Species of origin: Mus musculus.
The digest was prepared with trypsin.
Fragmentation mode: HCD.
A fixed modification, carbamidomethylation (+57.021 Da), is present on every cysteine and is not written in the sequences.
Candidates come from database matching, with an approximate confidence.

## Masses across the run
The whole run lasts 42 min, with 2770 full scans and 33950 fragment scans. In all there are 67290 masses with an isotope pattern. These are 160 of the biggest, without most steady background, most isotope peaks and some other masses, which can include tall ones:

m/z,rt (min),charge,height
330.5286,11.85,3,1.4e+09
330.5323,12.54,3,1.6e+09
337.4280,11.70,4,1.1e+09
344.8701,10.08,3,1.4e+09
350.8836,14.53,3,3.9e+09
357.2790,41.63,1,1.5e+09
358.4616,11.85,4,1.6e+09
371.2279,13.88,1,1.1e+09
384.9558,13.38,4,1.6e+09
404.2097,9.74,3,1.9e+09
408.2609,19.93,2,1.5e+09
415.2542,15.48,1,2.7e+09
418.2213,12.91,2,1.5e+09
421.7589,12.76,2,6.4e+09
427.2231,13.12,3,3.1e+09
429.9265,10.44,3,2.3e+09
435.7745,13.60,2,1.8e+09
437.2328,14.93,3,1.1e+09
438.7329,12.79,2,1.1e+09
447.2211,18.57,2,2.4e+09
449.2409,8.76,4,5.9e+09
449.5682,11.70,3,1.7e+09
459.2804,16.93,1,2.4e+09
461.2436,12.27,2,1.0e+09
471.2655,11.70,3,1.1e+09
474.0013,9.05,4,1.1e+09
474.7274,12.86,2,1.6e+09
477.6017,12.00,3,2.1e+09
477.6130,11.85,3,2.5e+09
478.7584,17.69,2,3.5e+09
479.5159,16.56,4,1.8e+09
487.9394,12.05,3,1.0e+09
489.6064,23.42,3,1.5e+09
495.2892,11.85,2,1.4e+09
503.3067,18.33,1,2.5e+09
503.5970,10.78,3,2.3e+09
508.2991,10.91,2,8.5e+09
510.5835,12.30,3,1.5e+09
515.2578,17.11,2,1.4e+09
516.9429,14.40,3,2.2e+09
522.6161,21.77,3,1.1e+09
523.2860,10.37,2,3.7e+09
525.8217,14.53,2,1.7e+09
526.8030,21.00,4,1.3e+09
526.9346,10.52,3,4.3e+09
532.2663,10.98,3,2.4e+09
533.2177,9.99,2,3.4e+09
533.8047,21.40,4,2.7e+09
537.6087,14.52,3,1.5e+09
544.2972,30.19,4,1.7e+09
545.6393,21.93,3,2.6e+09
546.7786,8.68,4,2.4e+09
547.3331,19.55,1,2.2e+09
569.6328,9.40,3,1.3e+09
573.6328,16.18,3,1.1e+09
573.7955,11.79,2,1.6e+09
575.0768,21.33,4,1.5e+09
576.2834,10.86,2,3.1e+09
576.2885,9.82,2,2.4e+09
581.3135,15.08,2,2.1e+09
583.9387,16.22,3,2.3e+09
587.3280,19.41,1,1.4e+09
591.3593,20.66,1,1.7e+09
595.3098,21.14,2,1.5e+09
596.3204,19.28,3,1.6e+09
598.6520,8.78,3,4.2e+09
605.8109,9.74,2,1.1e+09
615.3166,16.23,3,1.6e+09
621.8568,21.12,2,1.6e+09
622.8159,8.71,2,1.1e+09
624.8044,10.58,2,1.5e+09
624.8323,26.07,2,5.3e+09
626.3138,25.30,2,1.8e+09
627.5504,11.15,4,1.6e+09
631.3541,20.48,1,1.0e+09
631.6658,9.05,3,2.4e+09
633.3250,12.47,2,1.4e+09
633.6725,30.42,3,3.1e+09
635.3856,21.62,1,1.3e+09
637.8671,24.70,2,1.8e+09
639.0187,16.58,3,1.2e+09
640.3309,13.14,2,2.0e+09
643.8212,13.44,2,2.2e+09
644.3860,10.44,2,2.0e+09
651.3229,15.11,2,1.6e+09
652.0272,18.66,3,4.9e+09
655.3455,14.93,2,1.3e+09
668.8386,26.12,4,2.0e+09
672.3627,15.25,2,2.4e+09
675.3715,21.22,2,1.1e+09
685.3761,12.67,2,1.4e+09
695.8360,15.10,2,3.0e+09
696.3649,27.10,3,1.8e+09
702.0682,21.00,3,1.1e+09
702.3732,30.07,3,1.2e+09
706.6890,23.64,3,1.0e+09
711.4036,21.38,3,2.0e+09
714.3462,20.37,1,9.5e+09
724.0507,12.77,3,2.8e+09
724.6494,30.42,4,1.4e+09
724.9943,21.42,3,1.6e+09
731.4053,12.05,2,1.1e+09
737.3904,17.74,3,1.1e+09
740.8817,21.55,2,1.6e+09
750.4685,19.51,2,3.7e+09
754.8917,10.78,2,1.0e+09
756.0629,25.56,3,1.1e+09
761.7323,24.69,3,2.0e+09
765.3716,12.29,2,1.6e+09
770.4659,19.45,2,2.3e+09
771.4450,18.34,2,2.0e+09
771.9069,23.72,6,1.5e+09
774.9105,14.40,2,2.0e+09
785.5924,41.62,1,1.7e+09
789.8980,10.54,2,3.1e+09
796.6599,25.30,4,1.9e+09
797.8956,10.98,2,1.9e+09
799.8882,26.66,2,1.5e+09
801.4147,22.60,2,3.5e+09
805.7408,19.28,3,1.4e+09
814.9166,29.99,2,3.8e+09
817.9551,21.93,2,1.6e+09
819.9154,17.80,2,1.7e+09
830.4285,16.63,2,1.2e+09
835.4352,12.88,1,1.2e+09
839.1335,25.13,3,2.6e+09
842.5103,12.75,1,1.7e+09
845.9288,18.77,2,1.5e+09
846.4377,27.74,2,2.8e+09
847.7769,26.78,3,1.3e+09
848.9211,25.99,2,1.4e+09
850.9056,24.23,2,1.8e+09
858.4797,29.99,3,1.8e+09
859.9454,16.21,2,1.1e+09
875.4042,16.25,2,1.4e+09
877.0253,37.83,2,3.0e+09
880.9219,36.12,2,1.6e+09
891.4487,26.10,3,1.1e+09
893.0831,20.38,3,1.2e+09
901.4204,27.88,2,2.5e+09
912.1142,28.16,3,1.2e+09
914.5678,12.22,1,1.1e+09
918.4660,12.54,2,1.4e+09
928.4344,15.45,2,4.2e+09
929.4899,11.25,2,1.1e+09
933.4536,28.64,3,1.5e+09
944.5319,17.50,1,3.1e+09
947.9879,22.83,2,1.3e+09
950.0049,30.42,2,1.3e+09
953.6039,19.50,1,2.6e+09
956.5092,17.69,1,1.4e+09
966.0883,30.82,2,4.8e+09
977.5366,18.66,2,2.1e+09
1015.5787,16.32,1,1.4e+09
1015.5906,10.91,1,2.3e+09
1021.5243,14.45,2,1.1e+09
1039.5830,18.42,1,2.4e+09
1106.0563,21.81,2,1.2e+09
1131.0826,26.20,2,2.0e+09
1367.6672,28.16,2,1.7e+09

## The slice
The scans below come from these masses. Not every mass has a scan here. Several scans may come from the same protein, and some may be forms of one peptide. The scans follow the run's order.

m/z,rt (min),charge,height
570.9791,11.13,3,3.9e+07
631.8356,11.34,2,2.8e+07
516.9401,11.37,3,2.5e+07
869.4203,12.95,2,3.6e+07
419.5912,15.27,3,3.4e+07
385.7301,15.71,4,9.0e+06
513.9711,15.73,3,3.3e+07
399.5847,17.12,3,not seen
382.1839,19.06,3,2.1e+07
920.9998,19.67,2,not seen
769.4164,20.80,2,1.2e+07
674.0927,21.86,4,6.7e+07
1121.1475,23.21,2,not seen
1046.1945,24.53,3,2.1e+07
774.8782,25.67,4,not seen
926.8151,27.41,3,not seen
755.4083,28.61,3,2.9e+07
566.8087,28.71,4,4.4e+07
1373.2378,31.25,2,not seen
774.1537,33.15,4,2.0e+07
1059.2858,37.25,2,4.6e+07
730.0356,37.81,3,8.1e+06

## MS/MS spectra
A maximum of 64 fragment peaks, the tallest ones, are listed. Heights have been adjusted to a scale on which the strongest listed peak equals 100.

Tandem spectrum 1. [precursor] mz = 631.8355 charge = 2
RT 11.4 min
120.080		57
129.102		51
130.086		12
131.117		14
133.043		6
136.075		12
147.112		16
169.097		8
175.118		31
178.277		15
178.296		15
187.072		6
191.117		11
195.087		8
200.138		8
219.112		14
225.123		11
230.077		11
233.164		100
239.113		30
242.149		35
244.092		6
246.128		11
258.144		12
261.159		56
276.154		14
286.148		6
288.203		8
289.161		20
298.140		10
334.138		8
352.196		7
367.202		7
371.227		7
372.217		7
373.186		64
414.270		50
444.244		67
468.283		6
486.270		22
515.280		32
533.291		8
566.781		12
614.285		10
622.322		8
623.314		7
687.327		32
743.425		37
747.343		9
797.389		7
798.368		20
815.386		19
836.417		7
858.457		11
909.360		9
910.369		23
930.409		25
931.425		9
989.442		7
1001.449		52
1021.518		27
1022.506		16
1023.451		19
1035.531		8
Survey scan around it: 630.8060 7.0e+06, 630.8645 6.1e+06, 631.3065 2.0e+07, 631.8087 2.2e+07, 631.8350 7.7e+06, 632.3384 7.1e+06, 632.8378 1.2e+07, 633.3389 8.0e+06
Fragment annotation:
y1-H2O 129.102
y6 743.425
b2 242.149
y4-H2O 515.280
y8 1021.518
y1 147.112
y2 276.154
y9-NH3^2+ 566.781
y2-H2O 258.144
immonium Y 136.075
y1-NH3 130.086
b2-NH3 225.123
y4 533.291
precursor-NH3^2+ 623.314
y6^2+ 372.217
Assignment: IQYDPIKEEK
Confidence in the match: 99%
Protein: Intermembrane lipid transfer protein VPS13A (Vps13a, Q5H8C4)
Likely co-fragmented peptide: LFADQGDAPAEK, 2+, precursor 631.31. Ions: b2 261.159, y4 444.244, y7 687.327, y8 815.386, y9 930.409, y10 1001.449

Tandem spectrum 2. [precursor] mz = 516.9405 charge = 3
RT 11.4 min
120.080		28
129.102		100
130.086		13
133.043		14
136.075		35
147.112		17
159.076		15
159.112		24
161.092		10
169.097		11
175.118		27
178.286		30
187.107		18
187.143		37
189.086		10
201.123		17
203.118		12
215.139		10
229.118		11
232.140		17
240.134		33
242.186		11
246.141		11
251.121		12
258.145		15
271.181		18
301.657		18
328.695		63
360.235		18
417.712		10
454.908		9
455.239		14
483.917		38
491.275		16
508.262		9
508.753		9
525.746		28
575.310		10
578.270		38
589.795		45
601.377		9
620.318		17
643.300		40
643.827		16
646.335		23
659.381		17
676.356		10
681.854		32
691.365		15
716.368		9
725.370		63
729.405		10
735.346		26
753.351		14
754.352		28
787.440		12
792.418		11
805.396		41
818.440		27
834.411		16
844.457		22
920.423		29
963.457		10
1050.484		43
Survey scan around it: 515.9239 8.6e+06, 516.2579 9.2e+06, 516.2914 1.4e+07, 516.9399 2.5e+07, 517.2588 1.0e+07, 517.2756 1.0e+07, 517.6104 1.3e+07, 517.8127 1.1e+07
Fragment annotation:
y13^2+ 725.370
y10^2+ 589.795
y9 1050.484
y13^3+ 483.917
b3-H2O 240.134
y12^2+ 681.854
y9^2+ 525.746
y1 175.118
y6 735.346
a2 159.112
y11^2+ 646.335
y3 360.235
b2 187.107
y5-H2O^2+ 301.657
y2 232.140
y5 620.318
y4 491.275
y7 834.411
b3 258.145
y12^3+ iso1 455.239
b2-H2O 169.097
y4^2+ 246.141
y7^2+ 417.712
y8 963.457
y13-H2O^2+ 716.368
y12^3+ 454.908
Assignment: VSALKSEVDEMKGR
Confidence in the match: 99%
Protein: Intraflagellar transport protein 81 homolog (Ift81, O35594)

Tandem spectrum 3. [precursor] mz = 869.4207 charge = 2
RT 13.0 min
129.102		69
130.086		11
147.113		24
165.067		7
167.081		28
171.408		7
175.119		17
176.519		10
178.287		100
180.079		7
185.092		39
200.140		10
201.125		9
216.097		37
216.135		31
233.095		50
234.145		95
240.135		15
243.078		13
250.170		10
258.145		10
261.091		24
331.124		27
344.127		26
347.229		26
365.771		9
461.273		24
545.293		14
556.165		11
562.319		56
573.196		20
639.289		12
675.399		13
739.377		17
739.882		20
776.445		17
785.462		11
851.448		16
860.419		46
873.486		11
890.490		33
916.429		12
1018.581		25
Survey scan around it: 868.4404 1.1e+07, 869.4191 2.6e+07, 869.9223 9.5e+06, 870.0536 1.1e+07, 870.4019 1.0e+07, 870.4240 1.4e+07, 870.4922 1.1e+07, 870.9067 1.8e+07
Fragment annotation:
y2 234.145
y1-H2O 129.102
y5 562.319
a2 233.095
precursor-H2O^2+ 860.419
internal TN 216.097
y8 890.490
y2-H2O 216.135
internal TND 331.124
y3 347.229
b3-H2O 344.127
y9 1018.581
y4 461.273
y1 147.113
b2 261.091
y13^2+ iso1 739.882
b5-H2O 573.196
y7 776.445
y13^2+ 739.377
internal EK-H2O 240.135
y5-NH3 545.293
y6 675.399
b2-H2O 243.078
b11^2+ 639.289
y1-NH3 130.086
internal EK 258.145
internal LS 201.125
Assignment: EMTNDEKNTITNLSK
Confidence in the match: 99%
Protein: DNA topoisomerase 1 (Top1, Q04750)

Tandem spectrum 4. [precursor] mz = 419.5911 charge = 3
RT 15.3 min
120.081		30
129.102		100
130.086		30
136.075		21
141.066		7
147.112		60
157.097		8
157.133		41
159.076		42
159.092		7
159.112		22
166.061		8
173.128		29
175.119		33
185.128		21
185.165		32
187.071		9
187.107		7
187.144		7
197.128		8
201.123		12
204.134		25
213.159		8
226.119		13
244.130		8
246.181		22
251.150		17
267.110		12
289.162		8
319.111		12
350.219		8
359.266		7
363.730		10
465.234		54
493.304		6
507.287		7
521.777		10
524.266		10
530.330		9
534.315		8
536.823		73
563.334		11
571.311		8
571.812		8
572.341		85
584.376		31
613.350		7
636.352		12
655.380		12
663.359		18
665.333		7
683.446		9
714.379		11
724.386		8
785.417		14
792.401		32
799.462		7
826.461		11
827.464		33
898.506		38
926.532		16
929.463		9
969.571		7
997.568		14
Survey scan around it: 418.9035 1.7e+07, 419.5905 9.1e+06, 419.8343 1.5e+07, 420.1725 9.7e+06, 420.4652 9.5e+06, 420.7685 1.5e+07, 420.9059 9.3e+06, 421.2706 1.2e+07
Fragment annotation:
y1-H2O 129.102
y10^2+ 572.341
y9^2+ 536.823
y1 147.112
a2 157.133
b8 898.506
y1-NH3 130.086
y2 246.181
b2 185.128
y10-H2O^2+ 563.334
y6-NH3^2+ 363.730
y3 359.266
y8^2+ 493.304
Assignment: LASLEREVLVK
Confidence in the match: 99%
Protein: Intraflagellar transport protein 81 homolog (Ift81, O35594)

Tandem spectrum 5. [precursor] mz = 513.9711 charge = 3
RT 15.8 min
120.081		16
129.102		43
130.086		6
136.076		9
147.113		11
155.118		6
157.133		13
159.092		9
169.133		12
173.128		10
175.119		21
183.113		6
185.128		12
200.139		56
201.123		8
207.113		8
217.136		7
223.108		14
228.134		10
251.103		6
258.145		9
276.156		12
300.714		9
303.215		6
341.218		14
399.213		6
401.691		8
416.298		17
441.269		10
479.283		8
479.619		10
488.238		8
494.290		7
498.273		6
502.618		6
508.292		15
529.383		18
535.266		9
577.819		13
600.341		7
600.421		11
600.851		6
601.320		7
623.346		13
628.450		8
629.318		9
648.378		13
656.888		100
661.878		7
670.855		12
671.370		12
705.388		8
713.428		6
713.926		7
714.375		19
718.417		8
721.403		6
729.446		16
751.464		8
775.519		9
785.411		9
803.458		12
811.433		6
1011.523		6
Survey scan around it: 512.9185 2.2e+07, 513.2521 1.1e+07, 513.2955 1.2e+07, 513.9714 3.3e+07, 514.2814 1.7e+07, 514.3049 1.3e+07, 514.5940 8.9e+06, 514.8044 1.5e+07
Fragment annotation:
y11^2+ 656.888
a2 200.139
y1 175.119
y4 529.383
y3 416.298
precursor-NH3^3+ 508.292
b3 341.218
y11-NH3^2+ 648.378
y5 600.421
b2 228.134
y5^2+ 300.714
y12^2+ iso1 713.926
y10^2+ 600.341
b7 811.433
b9 1011.523
y12^2+ 713.428
y2 303.215
Assignment: NILREGQEAILKR
Confidence in the match: 99%
Protein: m7GpppX diphosphatase (Dcps, Q9DAR7)

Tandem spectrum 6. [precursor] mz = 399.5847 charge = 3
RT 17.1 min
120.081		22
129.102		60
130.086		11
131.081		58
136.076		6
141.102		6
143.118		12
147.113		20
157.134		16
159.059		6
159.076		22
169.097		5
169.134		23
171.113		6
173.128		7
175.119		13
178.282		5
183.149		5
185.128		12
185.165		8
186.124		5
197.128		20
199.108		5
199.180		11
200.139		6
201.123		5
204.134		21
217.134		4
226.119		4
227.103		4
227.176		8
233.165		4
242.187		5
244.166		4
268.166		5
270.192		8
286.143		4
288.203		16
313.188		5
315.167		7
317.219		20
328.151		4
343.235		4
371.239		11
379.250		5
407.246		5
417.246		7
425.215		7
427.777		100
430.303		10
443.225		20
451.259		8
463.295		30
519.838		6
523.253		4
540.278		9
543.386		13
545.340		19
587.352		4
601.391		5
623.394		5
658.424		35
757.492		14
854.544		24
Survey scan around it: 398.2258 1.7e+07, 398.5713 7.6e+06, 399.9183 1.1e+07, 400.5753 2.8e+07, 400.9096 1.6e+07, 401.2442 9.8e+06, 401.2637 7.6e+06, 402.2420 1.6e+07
Fragment annotation:
y7^2+ 427.777
a2 131.081
y5 658.424
y8^2+ 463.295
y7 854.544
internal PV-CO 169.134
b2 159.076
internal PV 197.128
y4 545.340
internal AL-CO 157.134
y2 288.203
y6 757.492
y1 175.119
internal AL 185.128
y2-H2O 270.192
y3 417.246
y9^2+ 519.838
internal AP-CO 141.102
internal AP 169.097
internal APV 268.166
internal IK 242.187
y6^2+ 379.250
a3 244.166
Assignment: SALAPVIKELR
Confidence in the match: 99%
Protein: Intraflagellar transport protein 81 homolog (Ift81, O35594)

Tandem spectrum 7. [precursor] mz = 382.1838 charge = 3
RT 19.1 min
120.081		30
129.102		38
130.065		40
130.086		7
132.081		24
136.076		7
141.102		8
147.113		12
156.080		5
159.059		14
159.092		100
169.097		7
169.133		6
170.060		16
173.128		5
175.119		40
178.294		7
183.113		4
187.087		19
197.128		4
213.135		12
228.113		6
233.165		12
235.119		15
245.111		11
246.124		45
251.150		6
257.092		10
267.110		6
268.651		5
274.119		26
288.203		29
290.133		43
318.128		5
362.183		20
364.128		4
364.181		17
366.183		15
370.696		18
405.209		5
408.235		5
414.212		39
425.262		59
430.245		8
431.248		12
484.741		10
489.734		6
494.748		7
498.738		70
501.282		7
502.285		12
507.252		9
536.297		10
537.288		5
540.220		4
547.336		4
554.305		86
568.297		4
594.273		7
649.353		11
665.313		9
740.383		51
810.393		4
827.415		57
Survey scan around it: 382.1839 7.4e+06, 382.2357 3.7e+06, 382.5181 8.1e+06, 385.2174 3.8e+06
Fragment annotation:
immonium W 159.092
y4 554.305
y7-NH3^2+ 498.738
y3 425.262
y6 827.415
y5 740.383
internal WS-CO 246.124
a2 290.133
y1 175.119
y6^2+ 414.212
y2 288.203
internal WS 274.119
y5-NH3^2+ 362.183
y5^2+ 370.696
y3^2+ 213.135
y4-H2O 536.297
y7^2+ 507.252
internal HI 251.150
internal EH 267.110
y4-H2O^2+ 268.651
b2 318.128
y3-NH3 408.235
y6-H2O^2+ 405.209
y6-NH3 810.393
internal SWEH 540.220
Assignment: MWSWEHIR
Confidence in the match: 99%
Protein: Intermembrane lipid transfer protein VPS13A (Vps13a, Q5H8C4)

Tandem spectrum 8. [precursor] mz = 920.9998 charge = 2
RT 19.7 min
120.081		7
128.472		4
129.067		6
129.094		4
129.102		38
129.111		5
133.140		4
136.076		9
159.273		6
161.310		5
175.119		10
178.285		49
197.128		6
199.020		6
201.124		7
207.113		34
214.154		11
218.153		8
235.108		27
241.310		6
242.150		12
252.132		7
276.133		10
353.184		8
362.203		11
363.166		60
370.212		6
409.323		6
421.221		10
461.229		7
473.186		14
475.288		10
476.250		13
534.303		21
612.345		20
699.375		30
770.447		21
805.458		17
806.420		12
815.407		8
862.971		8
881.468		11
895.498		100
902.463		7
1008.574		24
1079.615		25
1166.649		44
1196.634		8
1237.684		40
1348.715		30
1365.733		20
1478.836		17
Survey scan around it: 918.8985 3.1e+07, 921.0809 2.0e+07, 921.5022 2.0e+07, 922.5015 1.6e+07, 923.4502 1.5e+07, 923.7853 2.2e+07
Fragment annotation:
y8 895.498
b3 363.166
y11 1166.649
y12 1237.684
y1-H2O 129.102
a2 207.113
y6 699.375
b13-H2O 1348.715
b2 235.108
y10 1079.615
y9 1008.574
internal PVSHI 534.303
y5 612.345
y13 1365.733
y14 1478.836
b4 476.250
internal QI 242.150
y3 362.203
internal QI-CO 214.154
y4 475.288
internal PVSH 421.221
internal FQ 276.133
b8-H2O 815.407
immonium F 120.081
internal IS 201.124
internal PV 197.128
Assignment: SFQIQASALPVSHISQK
Confidence in the match: 99%
Protein: Intermembrane lipid transfer protein VPS13A (Vps13a, Q5H8C4)

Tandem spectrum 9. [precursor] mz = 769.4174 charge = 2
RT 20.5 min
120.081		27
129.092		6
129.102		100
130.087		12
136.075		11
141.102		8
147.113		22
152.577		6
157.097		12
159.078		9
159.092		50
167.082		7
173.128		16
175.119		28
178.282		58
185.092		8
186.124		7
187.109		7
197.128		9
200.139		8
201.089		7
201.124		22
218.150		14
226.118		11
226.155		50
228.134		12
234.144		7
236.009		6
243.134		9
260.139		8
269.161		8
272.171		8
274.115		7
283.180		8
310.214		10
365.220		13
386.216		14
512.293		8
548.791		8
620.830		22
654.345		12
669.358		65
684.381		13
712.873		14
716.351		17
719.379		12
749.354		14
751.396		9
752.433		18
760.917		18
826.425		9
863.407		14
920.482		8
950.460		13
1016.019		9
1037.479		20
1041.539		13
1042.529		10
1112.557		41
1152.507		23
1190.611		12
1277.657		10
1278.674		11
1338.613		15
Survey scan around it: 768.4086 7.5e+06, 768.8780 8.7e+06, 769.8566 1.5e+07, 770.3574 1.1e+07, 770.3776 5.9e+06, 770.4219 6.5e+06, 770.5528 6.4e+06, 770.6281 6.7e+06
Fragment annotation:
y1-H2O 129.102
y12^2+ 669.358
y10 1112.557
immonium F 120.081
b2 201.124
y11^2+ 620.830
y1 147.113
a2 173.128
y2 218.150
y13^2+ 712.873
y3 365.220
y6 684.381
internal PKAEEV 654.345
y1-NH3 130.087
y2-H2O 200.139
y4 512.293
Assignment: LSPKAEEVATFFAK
Confidence in the match: 99%
Protein: DNA topoisomerase 1 (Top1, Q04750)
Likely co-fragmented peptide: VTWDSSFCAVNPR, 2+, precursor 769.86. Ions: y1 175.119, y2 272.171, y3 386.216, y6 716.351, y9 1037.479, y10 1152.507

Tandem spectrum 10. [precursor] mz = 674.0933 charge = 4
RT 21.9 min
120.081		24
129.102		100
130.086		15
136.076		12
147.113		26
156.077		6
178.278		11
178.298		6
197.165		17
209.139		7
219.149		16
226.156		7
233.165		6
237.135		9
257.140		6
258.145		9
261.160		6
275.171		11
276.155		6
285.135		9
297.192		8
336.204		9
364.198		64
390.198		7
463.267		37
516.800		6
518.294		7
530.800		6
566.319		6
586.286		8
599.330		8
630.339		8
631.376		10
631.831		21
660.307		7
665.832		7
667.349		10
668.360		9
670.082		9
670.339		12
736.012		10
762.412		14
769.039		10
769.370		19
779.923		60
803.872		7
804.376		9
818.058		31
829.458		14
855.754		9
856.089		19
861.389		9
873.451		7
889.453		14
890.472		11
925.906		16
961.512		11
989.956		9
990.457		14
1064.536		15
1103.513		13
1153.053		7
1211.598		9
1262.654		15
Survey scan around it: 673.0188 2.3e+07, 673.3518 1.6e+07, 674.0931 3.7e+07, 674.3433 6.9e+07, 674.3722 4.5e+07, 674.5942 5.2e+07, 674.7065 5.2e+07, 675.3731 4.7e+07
Fragment annotation: -
Assignment: unknown

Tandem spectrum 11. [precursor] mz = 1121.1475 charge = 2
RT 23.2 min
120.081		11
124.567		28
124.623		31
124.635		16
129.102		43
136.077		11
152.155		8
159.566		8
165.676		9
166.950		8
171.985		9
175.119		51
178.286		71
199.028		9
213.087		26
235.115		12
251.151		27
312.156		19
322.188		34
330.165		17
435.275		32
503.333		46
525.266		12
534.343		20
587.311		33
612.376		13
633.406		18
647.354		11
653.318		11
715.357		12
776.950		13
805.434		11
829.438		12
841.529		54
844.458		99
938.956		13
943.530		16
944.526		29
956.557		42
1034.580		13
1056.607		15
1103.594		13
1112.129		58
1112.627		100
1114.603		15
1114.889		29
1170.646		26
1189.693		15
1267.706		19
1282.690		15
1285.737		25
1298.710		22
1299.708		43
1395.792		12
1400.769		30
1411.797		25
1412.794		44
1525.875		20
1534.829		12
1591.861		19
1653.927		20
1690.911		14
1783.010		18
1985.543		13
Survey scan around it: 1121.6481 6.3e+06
Fragment annotation:
precursor-NH3^2+ 1112.627
y7 841.529
y1 175.119
y8 956.557
b3 322.188
b4 435.275
b14 1400.769
b2 251.151
b13 1285.737
b5 534.343
y15-NH3 1591.861
b6 633.406
y16-NH3 1690.911
y14-NH3 1534.829
Assignment: LHALVVGPGLGRDDLLLNNVR
Confidence in the match: 90%
Protein: ATP-dependent (S)-NAD(P)H-hydrate dehydratase (Naxd, Q9CZ42)

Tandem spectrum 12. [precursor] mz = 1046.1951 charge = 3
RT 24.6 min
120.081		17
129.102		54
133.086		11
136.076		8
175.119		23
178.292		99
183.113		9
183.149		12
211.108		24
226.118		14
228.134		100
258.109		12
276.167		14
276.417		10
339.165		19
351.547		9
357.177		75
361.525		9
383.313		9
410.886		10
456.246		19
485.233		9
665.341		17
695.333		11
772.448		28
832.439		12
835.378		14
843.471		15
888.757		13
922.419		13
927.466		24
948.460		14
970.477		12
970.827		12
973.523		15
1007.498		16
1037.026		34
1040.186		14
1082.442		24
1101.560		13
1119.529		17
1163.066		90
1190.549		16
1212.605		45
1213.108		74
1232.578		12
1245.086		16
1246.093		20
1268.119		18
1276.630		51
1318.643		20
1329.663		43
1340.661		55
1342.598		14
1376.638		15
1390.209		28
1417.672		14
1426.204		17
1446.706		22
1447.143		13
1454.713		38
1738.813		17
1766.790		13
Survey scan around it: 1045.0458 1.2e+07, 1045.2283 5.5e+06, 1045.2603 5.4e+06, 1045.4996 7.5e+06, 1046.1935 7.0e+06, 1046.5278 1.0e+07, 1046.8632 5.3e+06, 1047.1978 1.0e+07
Fragment annotation:
b2 228.134
y19^2+ 1163.066
b3 357.177
y20^2+ iso1 1213.108
y22^2+ 1340.661
y21^2+ 1276.630
y20^2+ 1212.605
y24^2+ 1454.713
y23^2+ 1390.209
y9 1082.442
b2-NH3 211.108
y1 175.119
b3-H2O 339.165
b4 456.246
y21-NH3^2+ 1268.119
immonium F 120.081
y14 1738.813
precursor-NH3^3+ 1040.186
y7 835.378
y11 1342.598
y8 922.419
internal QE 258.109
b6-NH3 695.333
internal QEVQ 485.233
Assignment: VQEVQQVSTNKRPLWFICSGMGTQWR picked at isotope +1
Confidence in the match: 90%
Protein: Fatty acid synthase (Fasn, P19096)

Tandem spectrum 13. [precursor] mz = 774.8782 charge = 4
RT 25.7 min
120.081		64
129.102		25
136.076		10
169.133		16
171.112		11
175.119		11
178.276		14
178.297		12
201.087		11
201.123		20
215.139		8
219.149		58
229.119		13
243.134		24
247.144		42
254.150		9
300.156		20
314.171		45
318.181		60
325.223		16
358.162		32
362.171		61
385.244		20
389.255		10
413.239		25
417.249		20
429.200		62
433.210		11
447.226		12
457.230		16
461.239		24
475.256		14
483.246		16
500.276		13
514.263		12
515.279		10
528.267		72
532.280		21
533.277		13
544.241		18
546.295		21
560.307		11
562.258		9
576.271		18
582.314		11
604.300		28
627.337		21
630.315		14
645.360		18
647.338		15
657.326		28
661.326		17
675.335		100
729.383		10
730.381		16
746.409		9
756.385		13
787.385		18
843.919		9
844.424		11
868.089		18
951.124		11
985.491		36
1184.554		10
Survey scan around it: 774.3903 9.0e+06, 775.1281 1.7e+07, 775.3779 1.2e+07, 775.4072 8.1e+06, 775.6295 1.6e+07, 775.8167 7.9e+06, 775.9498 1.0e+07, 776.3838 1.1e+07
Fragment annotation:
immonium F 120.081
a2 219.149
b2 247.144
y1-H2O 129.102
y22^3+ 868.089
b6 729.383
y8-NH3^2+ 515.279
y20^2+ 1184.554
Assignment: FVFTPHMEAECLSESTALQKELQLCK
Confidence in the match: 60%
Protein: Fatty acid synthase (Fasn, P19096), if the peptide is right

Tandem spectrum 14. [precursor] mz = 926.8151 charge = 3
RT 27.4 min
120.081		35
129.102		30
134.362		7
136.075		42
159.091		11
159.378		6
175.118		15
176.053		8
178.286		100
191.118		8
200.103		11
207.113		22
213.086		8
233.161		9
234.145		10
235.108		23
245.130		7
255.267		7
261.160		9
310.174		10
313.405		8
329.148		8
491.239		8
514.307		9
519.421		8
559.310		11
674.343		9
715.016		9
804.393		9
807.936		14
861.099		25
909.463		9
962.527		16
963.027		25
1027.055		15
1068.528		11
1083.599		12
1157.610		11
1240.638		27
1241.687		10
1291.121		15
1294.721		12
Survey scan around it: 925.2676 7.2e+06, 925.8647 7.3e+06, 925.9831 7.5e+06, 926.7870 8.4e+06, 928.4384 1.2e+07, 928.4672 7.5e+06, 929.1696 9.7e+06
Fragment annotation:
immonium Y 136.075
immonium F 120.081
y1-H2O 129.102
y16^2+ iso1 963.027
b2 235.108
a2 207.113
y16^2+ 962.527
y17^2+ 1027.055
y9 1083.599
y11 1294.721
immonium W 159.091
y2 310.174
Assignment: YAETFLEPWFKAPNKGTFQIVYK picked at isotope +1
Confidence in the match: 90%
Protein: THUMP domain-containing protein 1 (Thumpd1, Q99J36)

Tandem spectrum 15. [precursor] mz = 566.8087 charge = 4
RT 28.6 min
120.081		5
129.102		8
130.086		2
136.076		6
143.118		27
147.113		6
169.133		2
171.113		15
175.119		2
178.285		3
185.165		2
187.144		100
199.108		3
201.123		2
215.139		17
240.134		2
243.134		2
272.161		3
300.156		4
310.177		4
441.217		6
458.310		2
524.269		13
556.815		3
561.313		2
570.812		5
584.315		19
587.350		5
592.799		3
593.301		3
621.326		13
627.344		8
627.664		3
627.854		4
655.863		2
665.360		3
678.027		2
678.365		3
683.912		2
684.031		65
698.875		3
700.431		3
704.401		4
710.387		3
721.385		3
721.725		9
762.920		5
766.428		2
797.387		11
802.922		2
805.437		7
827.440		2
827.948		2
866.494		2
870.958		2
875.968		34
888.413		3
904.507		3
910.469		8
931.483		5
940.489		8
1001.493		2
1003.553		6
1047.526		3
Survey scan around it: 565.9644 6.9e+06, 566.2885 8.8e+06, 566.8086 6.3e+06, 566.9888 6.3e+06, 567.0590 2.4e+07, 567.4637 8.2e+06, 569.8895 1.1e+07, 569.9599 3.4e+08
Fragment annotation:
a2 187.144
y17^3+ 684.031
y14^2+ 875.968
internal LG-CO 143.118
y14^3+ 584.315
b2 215.139
internal LG 171.113
y8^2+ 524.269
y6 797.387
y18^3+ 721.725
y7 910.469
y15^2+ 940.489
y1-H2O 129.102
immonium Y 136.076
y3 441.217
y1 147.113
y15-H2O^2+ 931.483
y12^2+ 762.920
y2 310.177
internal GIE 300.156
y8 1047.526
y11^2+ 698.875
y9^2+ iso1 593.301
y9^2+ 592.799
b3 272.161
y13^2+ iso1 827.948
y1-NH3 130.086
internal IE 243.134
y13^2+ 827.440
Assignment: TLGIEPEKLVHHILQDMYK
Confidence in the match: 99%
Protein: THUMP domain-containing protein 1 (Thumpd1, Q99J36)

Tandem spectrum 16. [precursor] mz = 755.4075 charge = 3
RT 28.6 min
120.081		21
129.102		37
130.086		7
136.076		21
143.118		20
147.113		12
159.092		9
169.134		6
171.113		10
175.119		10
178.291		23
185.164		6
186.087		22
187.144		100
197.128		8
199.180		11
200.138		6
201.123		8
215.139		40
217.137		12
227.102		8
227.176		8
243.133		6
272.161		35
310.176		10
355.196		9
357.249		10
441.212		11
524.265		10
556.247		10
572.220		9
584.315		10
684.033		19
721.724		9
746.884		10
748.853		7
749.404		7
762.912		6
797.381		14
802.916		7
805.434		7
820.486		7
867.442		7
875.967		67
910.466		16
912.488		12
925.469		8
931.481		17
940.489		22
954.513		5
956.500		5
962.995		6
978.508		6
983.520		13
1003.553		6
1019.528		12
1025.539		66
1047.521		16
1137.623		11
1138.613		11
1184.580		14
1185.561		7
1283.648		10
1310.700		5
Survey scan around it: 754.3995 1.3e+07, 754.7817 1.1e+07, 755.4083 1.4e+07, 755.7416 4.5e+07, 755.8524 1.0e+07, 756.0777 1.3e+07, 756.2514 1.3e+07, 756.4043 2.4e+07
The same neutral mass as scan 15, at another charge and at about the same time. Recurring here: that scan's y7, y8, y8^2+, y12^2+, y14^2+, y15^2+, y17^3+ and y18^3+.
Fragment annotation:
a2 187.144
y14^2+ 875.967
y17^2+ 1025.539
b2 215.139
y1-H2O 129.102
b3 272.161
y15^2+ 940.489
immonium Y 136.076
internal LG-CO 143.118
y17^3+ 684.033
y15-H2O^2+ 931.481
y8 1047.521
y7 910.466
y9 1184.580
y6 797.381
y1 147.113
b16^2+ 912.488
internal IL-CO 199.180
y3 441.212
y8^2+ 524.265
y4 556.247
y10 1283.648
internal LG 171.113
y2 310.176
internal PEK 355.196
y18^3+ 721.724
b2-H2O 197.128
internal EP 227.102
internal IL 227.176
y1-NH3 130.086
precursor-H2O^3+ 749.404
y14-NH3^2+ 867.442
internal IE 243.133
y12^2+ 762.912
Assignment: TLGIEPEKLVHHILQDMYK
Confidence in the match: 99%
Protein: THUMP domain-containing protein 1 (Thumpd1, Q99J36)

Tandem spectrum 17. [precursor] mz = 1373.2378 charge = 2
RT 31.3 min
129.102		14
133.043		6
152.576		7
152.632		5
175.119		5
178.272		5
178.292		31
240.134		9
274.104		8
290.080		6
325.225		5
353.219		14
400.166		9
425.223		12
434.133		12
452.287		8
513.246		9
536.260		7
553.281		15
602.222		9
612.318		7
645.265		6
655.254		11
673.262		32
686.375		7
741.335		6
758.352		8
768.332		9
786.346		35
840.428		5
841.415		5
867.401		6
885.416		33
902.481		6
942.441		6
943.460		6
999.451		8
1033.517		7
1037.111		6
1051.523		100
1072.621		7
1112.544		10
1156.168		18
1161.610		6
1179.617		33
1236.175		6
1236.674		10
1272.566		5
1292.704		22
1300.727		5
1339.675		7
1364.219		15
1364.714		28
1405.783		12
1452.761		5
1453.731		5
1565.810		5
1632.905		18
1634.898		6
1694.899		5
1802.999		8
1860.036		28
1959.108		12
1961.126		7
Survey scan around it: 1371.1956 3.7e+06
Fragment annotation:
y9 1051.523
b8 786.346
y10 1179.617
b9 885.416
b7 673.262
y17 1860.036
precursor-NH3^2+ iso1 1364.714
y11 1292.704
y22^2+ 1156.168
y14 1632.905
precursor-NH3^2+ 1364.219
y4 553.281
internal PAAL 353.219
y1-H2O 129.102
y3 425.223
y18 1959.108
b4 434.133
y12 1405.783
b7-H2O 655.254
b12 1112.544
y23^2+ iso1 1236.674
b8-H2O 768.332
internal PAA 240.134
b6 602.222
internal CPAA 400.166
internal PAALV 452.287
b3 274.104
y16 1802.999
b11 999.451
a8 758.352
y9-H2O 1033.517
y4-NH3 536.260
b14 1339.675
b10 942.441
a7 645.265
b9-H2O 867.401
y10-H2O 1161.610
internal EC 290.080
y23^2+ 1236.175
immonium C(cam) 133.043
b16 1565.810
b15 1452.761
y7 840.428
Assignment: SGECPAALVGGINLLLKPNTSVQFMK picked at isotope +1
Confidence in the match: 90%
Protein: Fatty acid synthase (Fasn, P19096)

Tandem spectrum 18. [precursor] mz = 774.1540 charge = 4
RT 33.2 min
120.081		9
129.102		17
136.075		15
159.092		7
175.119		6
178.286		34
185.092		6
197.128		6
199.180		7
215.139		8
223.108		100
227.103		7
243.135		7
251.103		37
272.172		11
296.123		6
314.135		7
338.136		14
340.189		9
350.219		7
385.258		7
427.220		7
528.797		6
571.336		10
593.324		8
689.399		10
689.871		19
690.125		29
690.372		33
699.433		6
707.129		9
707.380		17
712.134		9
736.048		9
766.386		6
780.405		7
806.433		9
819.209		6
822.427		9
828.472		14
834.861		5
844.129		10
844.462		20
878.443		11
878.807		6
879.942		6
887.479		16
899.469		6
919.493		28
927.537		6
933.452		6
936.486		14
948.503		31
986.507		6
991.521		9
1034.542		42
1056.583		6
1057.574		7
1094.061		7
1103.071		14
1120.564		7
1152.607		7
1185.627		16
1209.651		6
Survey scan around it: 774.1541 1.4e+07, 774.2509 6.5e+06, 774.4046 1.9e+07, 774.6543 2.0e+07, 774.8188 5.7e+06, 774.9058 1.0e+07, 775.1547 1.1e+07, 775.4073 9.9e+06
Fragment annotation:
a2 223.108
y18^2+ 1034.542
b2 251.103
y24^4+ iso2 690.372
y25^3+ 948.503
y24^4+ iso1 690.125
y24^3+ 919.493
y22^3+ iso1 844.462
y24^4+ 689.871
y9 1185.627
immonium Y 136.075
y16^2+ 936.486
y19^2+ 1103.071
y6 828.472
b3 338.136
y2 272.172
y4 571.336
internal PELIVH 689.399
y22^3+ 844.129
internal PEL 340.189
y14^2+ 822.427
y21^3+ 806.433
y9^2+ 593.324
internal EL-CO 215.139
internal SPEL 427.220
internal PE 227.103
y20^2+ 1152.607
immonium W 159.092
internal SPE 314.135
y3 385.258
y5^2+ 350.219
y19-H2O^2+ 1094.061
internal EL 243.135
y8 1056.583
y5 699.433
y1 175.119
internal PV 197.128
internal SPE-H2O 296.123
y15^2+ 879.942
internal SP 185.092
y8^2+ 528.797
y7 927.537
Assignment: SYSPELIVHPVLDSSNAVEEVEKWLPR
Confidence in the match: 99%
Protein: ATP-dependent (S)-NAD(P)H-hydrate dehydratase (Naxd, Q9CZ42)

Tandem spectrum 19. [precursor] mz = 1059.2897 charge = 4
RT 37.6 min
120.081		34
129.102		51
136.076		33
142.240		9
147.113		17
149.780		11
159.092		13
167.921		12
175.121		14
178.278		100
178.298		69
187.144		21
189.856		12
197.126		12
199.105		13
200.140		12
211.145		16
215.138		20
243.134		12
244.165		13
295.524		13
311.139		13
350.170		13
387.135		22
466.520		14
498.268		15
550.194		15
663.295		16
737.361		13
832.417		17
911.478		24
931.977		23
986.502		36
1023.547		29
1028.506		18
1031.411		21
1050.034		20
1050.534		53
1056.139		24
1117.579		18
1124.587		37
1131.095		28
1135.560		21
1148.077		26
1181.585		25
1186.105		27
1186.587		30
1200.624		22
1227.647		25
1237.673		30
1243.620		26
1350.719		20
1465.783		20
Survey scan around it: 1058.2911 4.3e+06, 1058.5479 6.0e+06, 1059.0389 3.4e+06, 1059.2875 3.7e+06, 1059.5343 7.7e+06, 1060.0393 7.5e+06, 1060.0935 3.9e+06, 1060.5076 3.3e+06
Fragment annotation:
y1-H2O 129.102
y9 1124.587
immonium F 120.081
immonium Y 136.076
y10 1237.673
y8 1023.547
y20^2+ 1186.105
b15^2+ 931.977
b3 387.135
y19^2+ 1135.560
y12 1465.783
y17^2+ 1028.506
y1 147.113
b4 550.194
b12^2+ 737.361
Assignment: CPEYLDENKKPVYLITTLDNTMEDLLTLEFMKVEK picked at isotope +1
Confidence in the match: 90%
Protein: Intermembrane lipid transfer protein VPS13A (Vps13a, Q5H8C4)

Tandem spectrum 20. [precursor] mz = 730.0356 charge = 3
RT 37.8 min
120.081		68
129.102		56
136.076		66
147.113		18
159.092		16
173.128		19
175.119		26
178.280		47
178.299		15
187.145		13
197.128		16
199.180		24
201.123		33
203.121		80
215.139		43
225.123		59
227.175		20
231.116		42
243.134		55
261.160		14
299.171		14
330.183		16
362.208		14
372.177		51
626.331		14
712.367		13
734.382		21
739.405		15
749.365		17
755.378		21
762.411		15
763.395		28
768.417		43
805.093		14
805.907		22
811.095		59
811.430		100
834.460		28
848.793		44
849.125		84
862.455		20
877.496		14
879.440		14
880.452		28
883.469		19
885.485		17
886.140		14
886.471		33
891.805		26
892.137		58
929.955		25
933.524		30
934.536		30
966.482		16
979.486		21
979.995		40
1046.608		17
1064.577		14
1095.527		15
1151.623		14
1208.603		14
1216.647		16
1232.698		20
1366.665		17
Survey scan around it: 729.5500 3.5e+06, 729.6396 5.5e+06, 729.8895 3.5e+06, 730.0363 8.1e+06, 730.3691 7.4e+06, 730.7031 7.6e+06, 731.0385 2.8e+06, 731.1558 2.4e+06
Fragment annotation:
a2 203.121
immonium F 120.081
y1-H2O 129.102
b2 231.116
y17^2+ iso1 979.995
y2-NH3 201.123
y16^2+ 929.955
y14^2+ 805.907
y17^2+ 979.486
y1 147.113
y13^2+ 749.365
y12 1366.665
b3 330.183
y8 966.482
y9 1095.527
y10 1208.603
internal TFL 362.208
y7 879.440
Assignment: MVVTFLMSALESMCKELAK
Confidence in the match: 99%
Protein: General transcription factor II-I repeat domain-containing protein 2 (Gtf2ird2, Q99NI3) (or a close relative)

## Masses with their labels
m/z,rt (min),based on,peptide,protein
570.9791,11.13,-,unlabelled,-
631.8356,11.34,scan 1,IQYDPIKEEK,Vps13a
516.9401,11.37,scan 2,VSALKSEVDEMKGR,Ift81
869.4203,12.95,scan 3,EMTNDEKNTITNLSK,Top1
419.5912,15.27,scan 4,LASLEREVLVK,Ift81
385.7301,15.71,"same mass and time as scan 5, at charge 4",NILREGQEAILKR,Dcps
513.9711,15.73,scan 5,NILREGQEAILKR,Dcps
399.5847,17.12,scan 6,SALAPVIKELR,Ift81
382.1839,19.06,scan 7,MWSWEHIR,Vps13a
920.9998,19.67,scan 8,SFQIQASALPVSHISQK,Vps13a
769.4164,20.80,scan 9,LSPKAEEVATFFAK,Top1
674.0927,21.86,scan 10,unlabelled,-
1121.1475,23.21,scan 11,LHALVVGPGLGRDDLLLNNVR,Naxd
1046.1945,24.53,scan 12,VQEVQQVSTNKRPLWFICSGMGTQWR picked at isotope +1,Fasn
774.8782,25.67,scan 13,FVFTPHMEAECLSESTALQKELQLCK (uncertain),"Fasn, if the peptide is right"
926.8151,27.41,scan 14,YAETFLEPWFKAPNKGTFQIVYK picked at isotope +1,Thumpd1
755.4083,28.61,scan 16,TLGIEPEKLVHHILQDMYK,Thumpd1
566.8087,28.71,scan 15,TLGIEPEKLVHHILQDMYK,Thumpd1
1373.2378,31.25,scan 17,SGECPAALVGGINLLLKPNTSVQFMK picked at isotope +1,Fasn
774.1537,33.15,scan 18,SYSPELIVHPVLDSSNAVEEVEKWLPR,Naxd
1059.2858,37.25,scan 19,CPEYLDENKKPVYLITTLDNTMEDLLTLEFMKVEK picked at isotope +1,Vps13a
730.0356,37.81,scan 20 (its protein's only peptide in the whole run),MVVTFLMSALESMCKELAK,Gtf2ird2 (or a close relative) (rests on one peptide)

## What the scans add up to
- Scans 1, 7, 8 and 19: 4 peptides of Intermembrane lipid transfer protein VPS13A (Vps13a, Q5H8C4). These scans cover residues 96-105, 349-356, 805-821 and 933-967 of its 3166 residues.
- Scans 2, 4 and 6: 3 peptides of Intraflagellar transport protein 81 homolog (Ift81, O35594). These scans cover residues 369-379, 468-481 and 502-512 of its 676 residues.
- Scans 3 and 9: 2 peptides of DNA topoisomerase 1 (Top1, Q04750). These scans cover residues 251-264 and 287-301 of its 767 residues.
- Scans 11 and 18: 2 peptides of ATP-dependent (S)-NAD(P)H-hydrate dehydratase (Naxd, Q9CZ42). These scans cover residues 114-161 of its 343 residues.
- Scans 12 and 17: 2 peptides of Fatty acid synthase (Fasn, P19096). These scans cover residues 177-202 and 479-504 of its 2504 residues. Scan 13 may belong here too.
- Scans 14, 15 and 16: 2 peptides of THUMP domain-containing protein 1 (Thumpd1, Q99J36). These scans cover residues 132-150 and 179-201 of its 350 residues.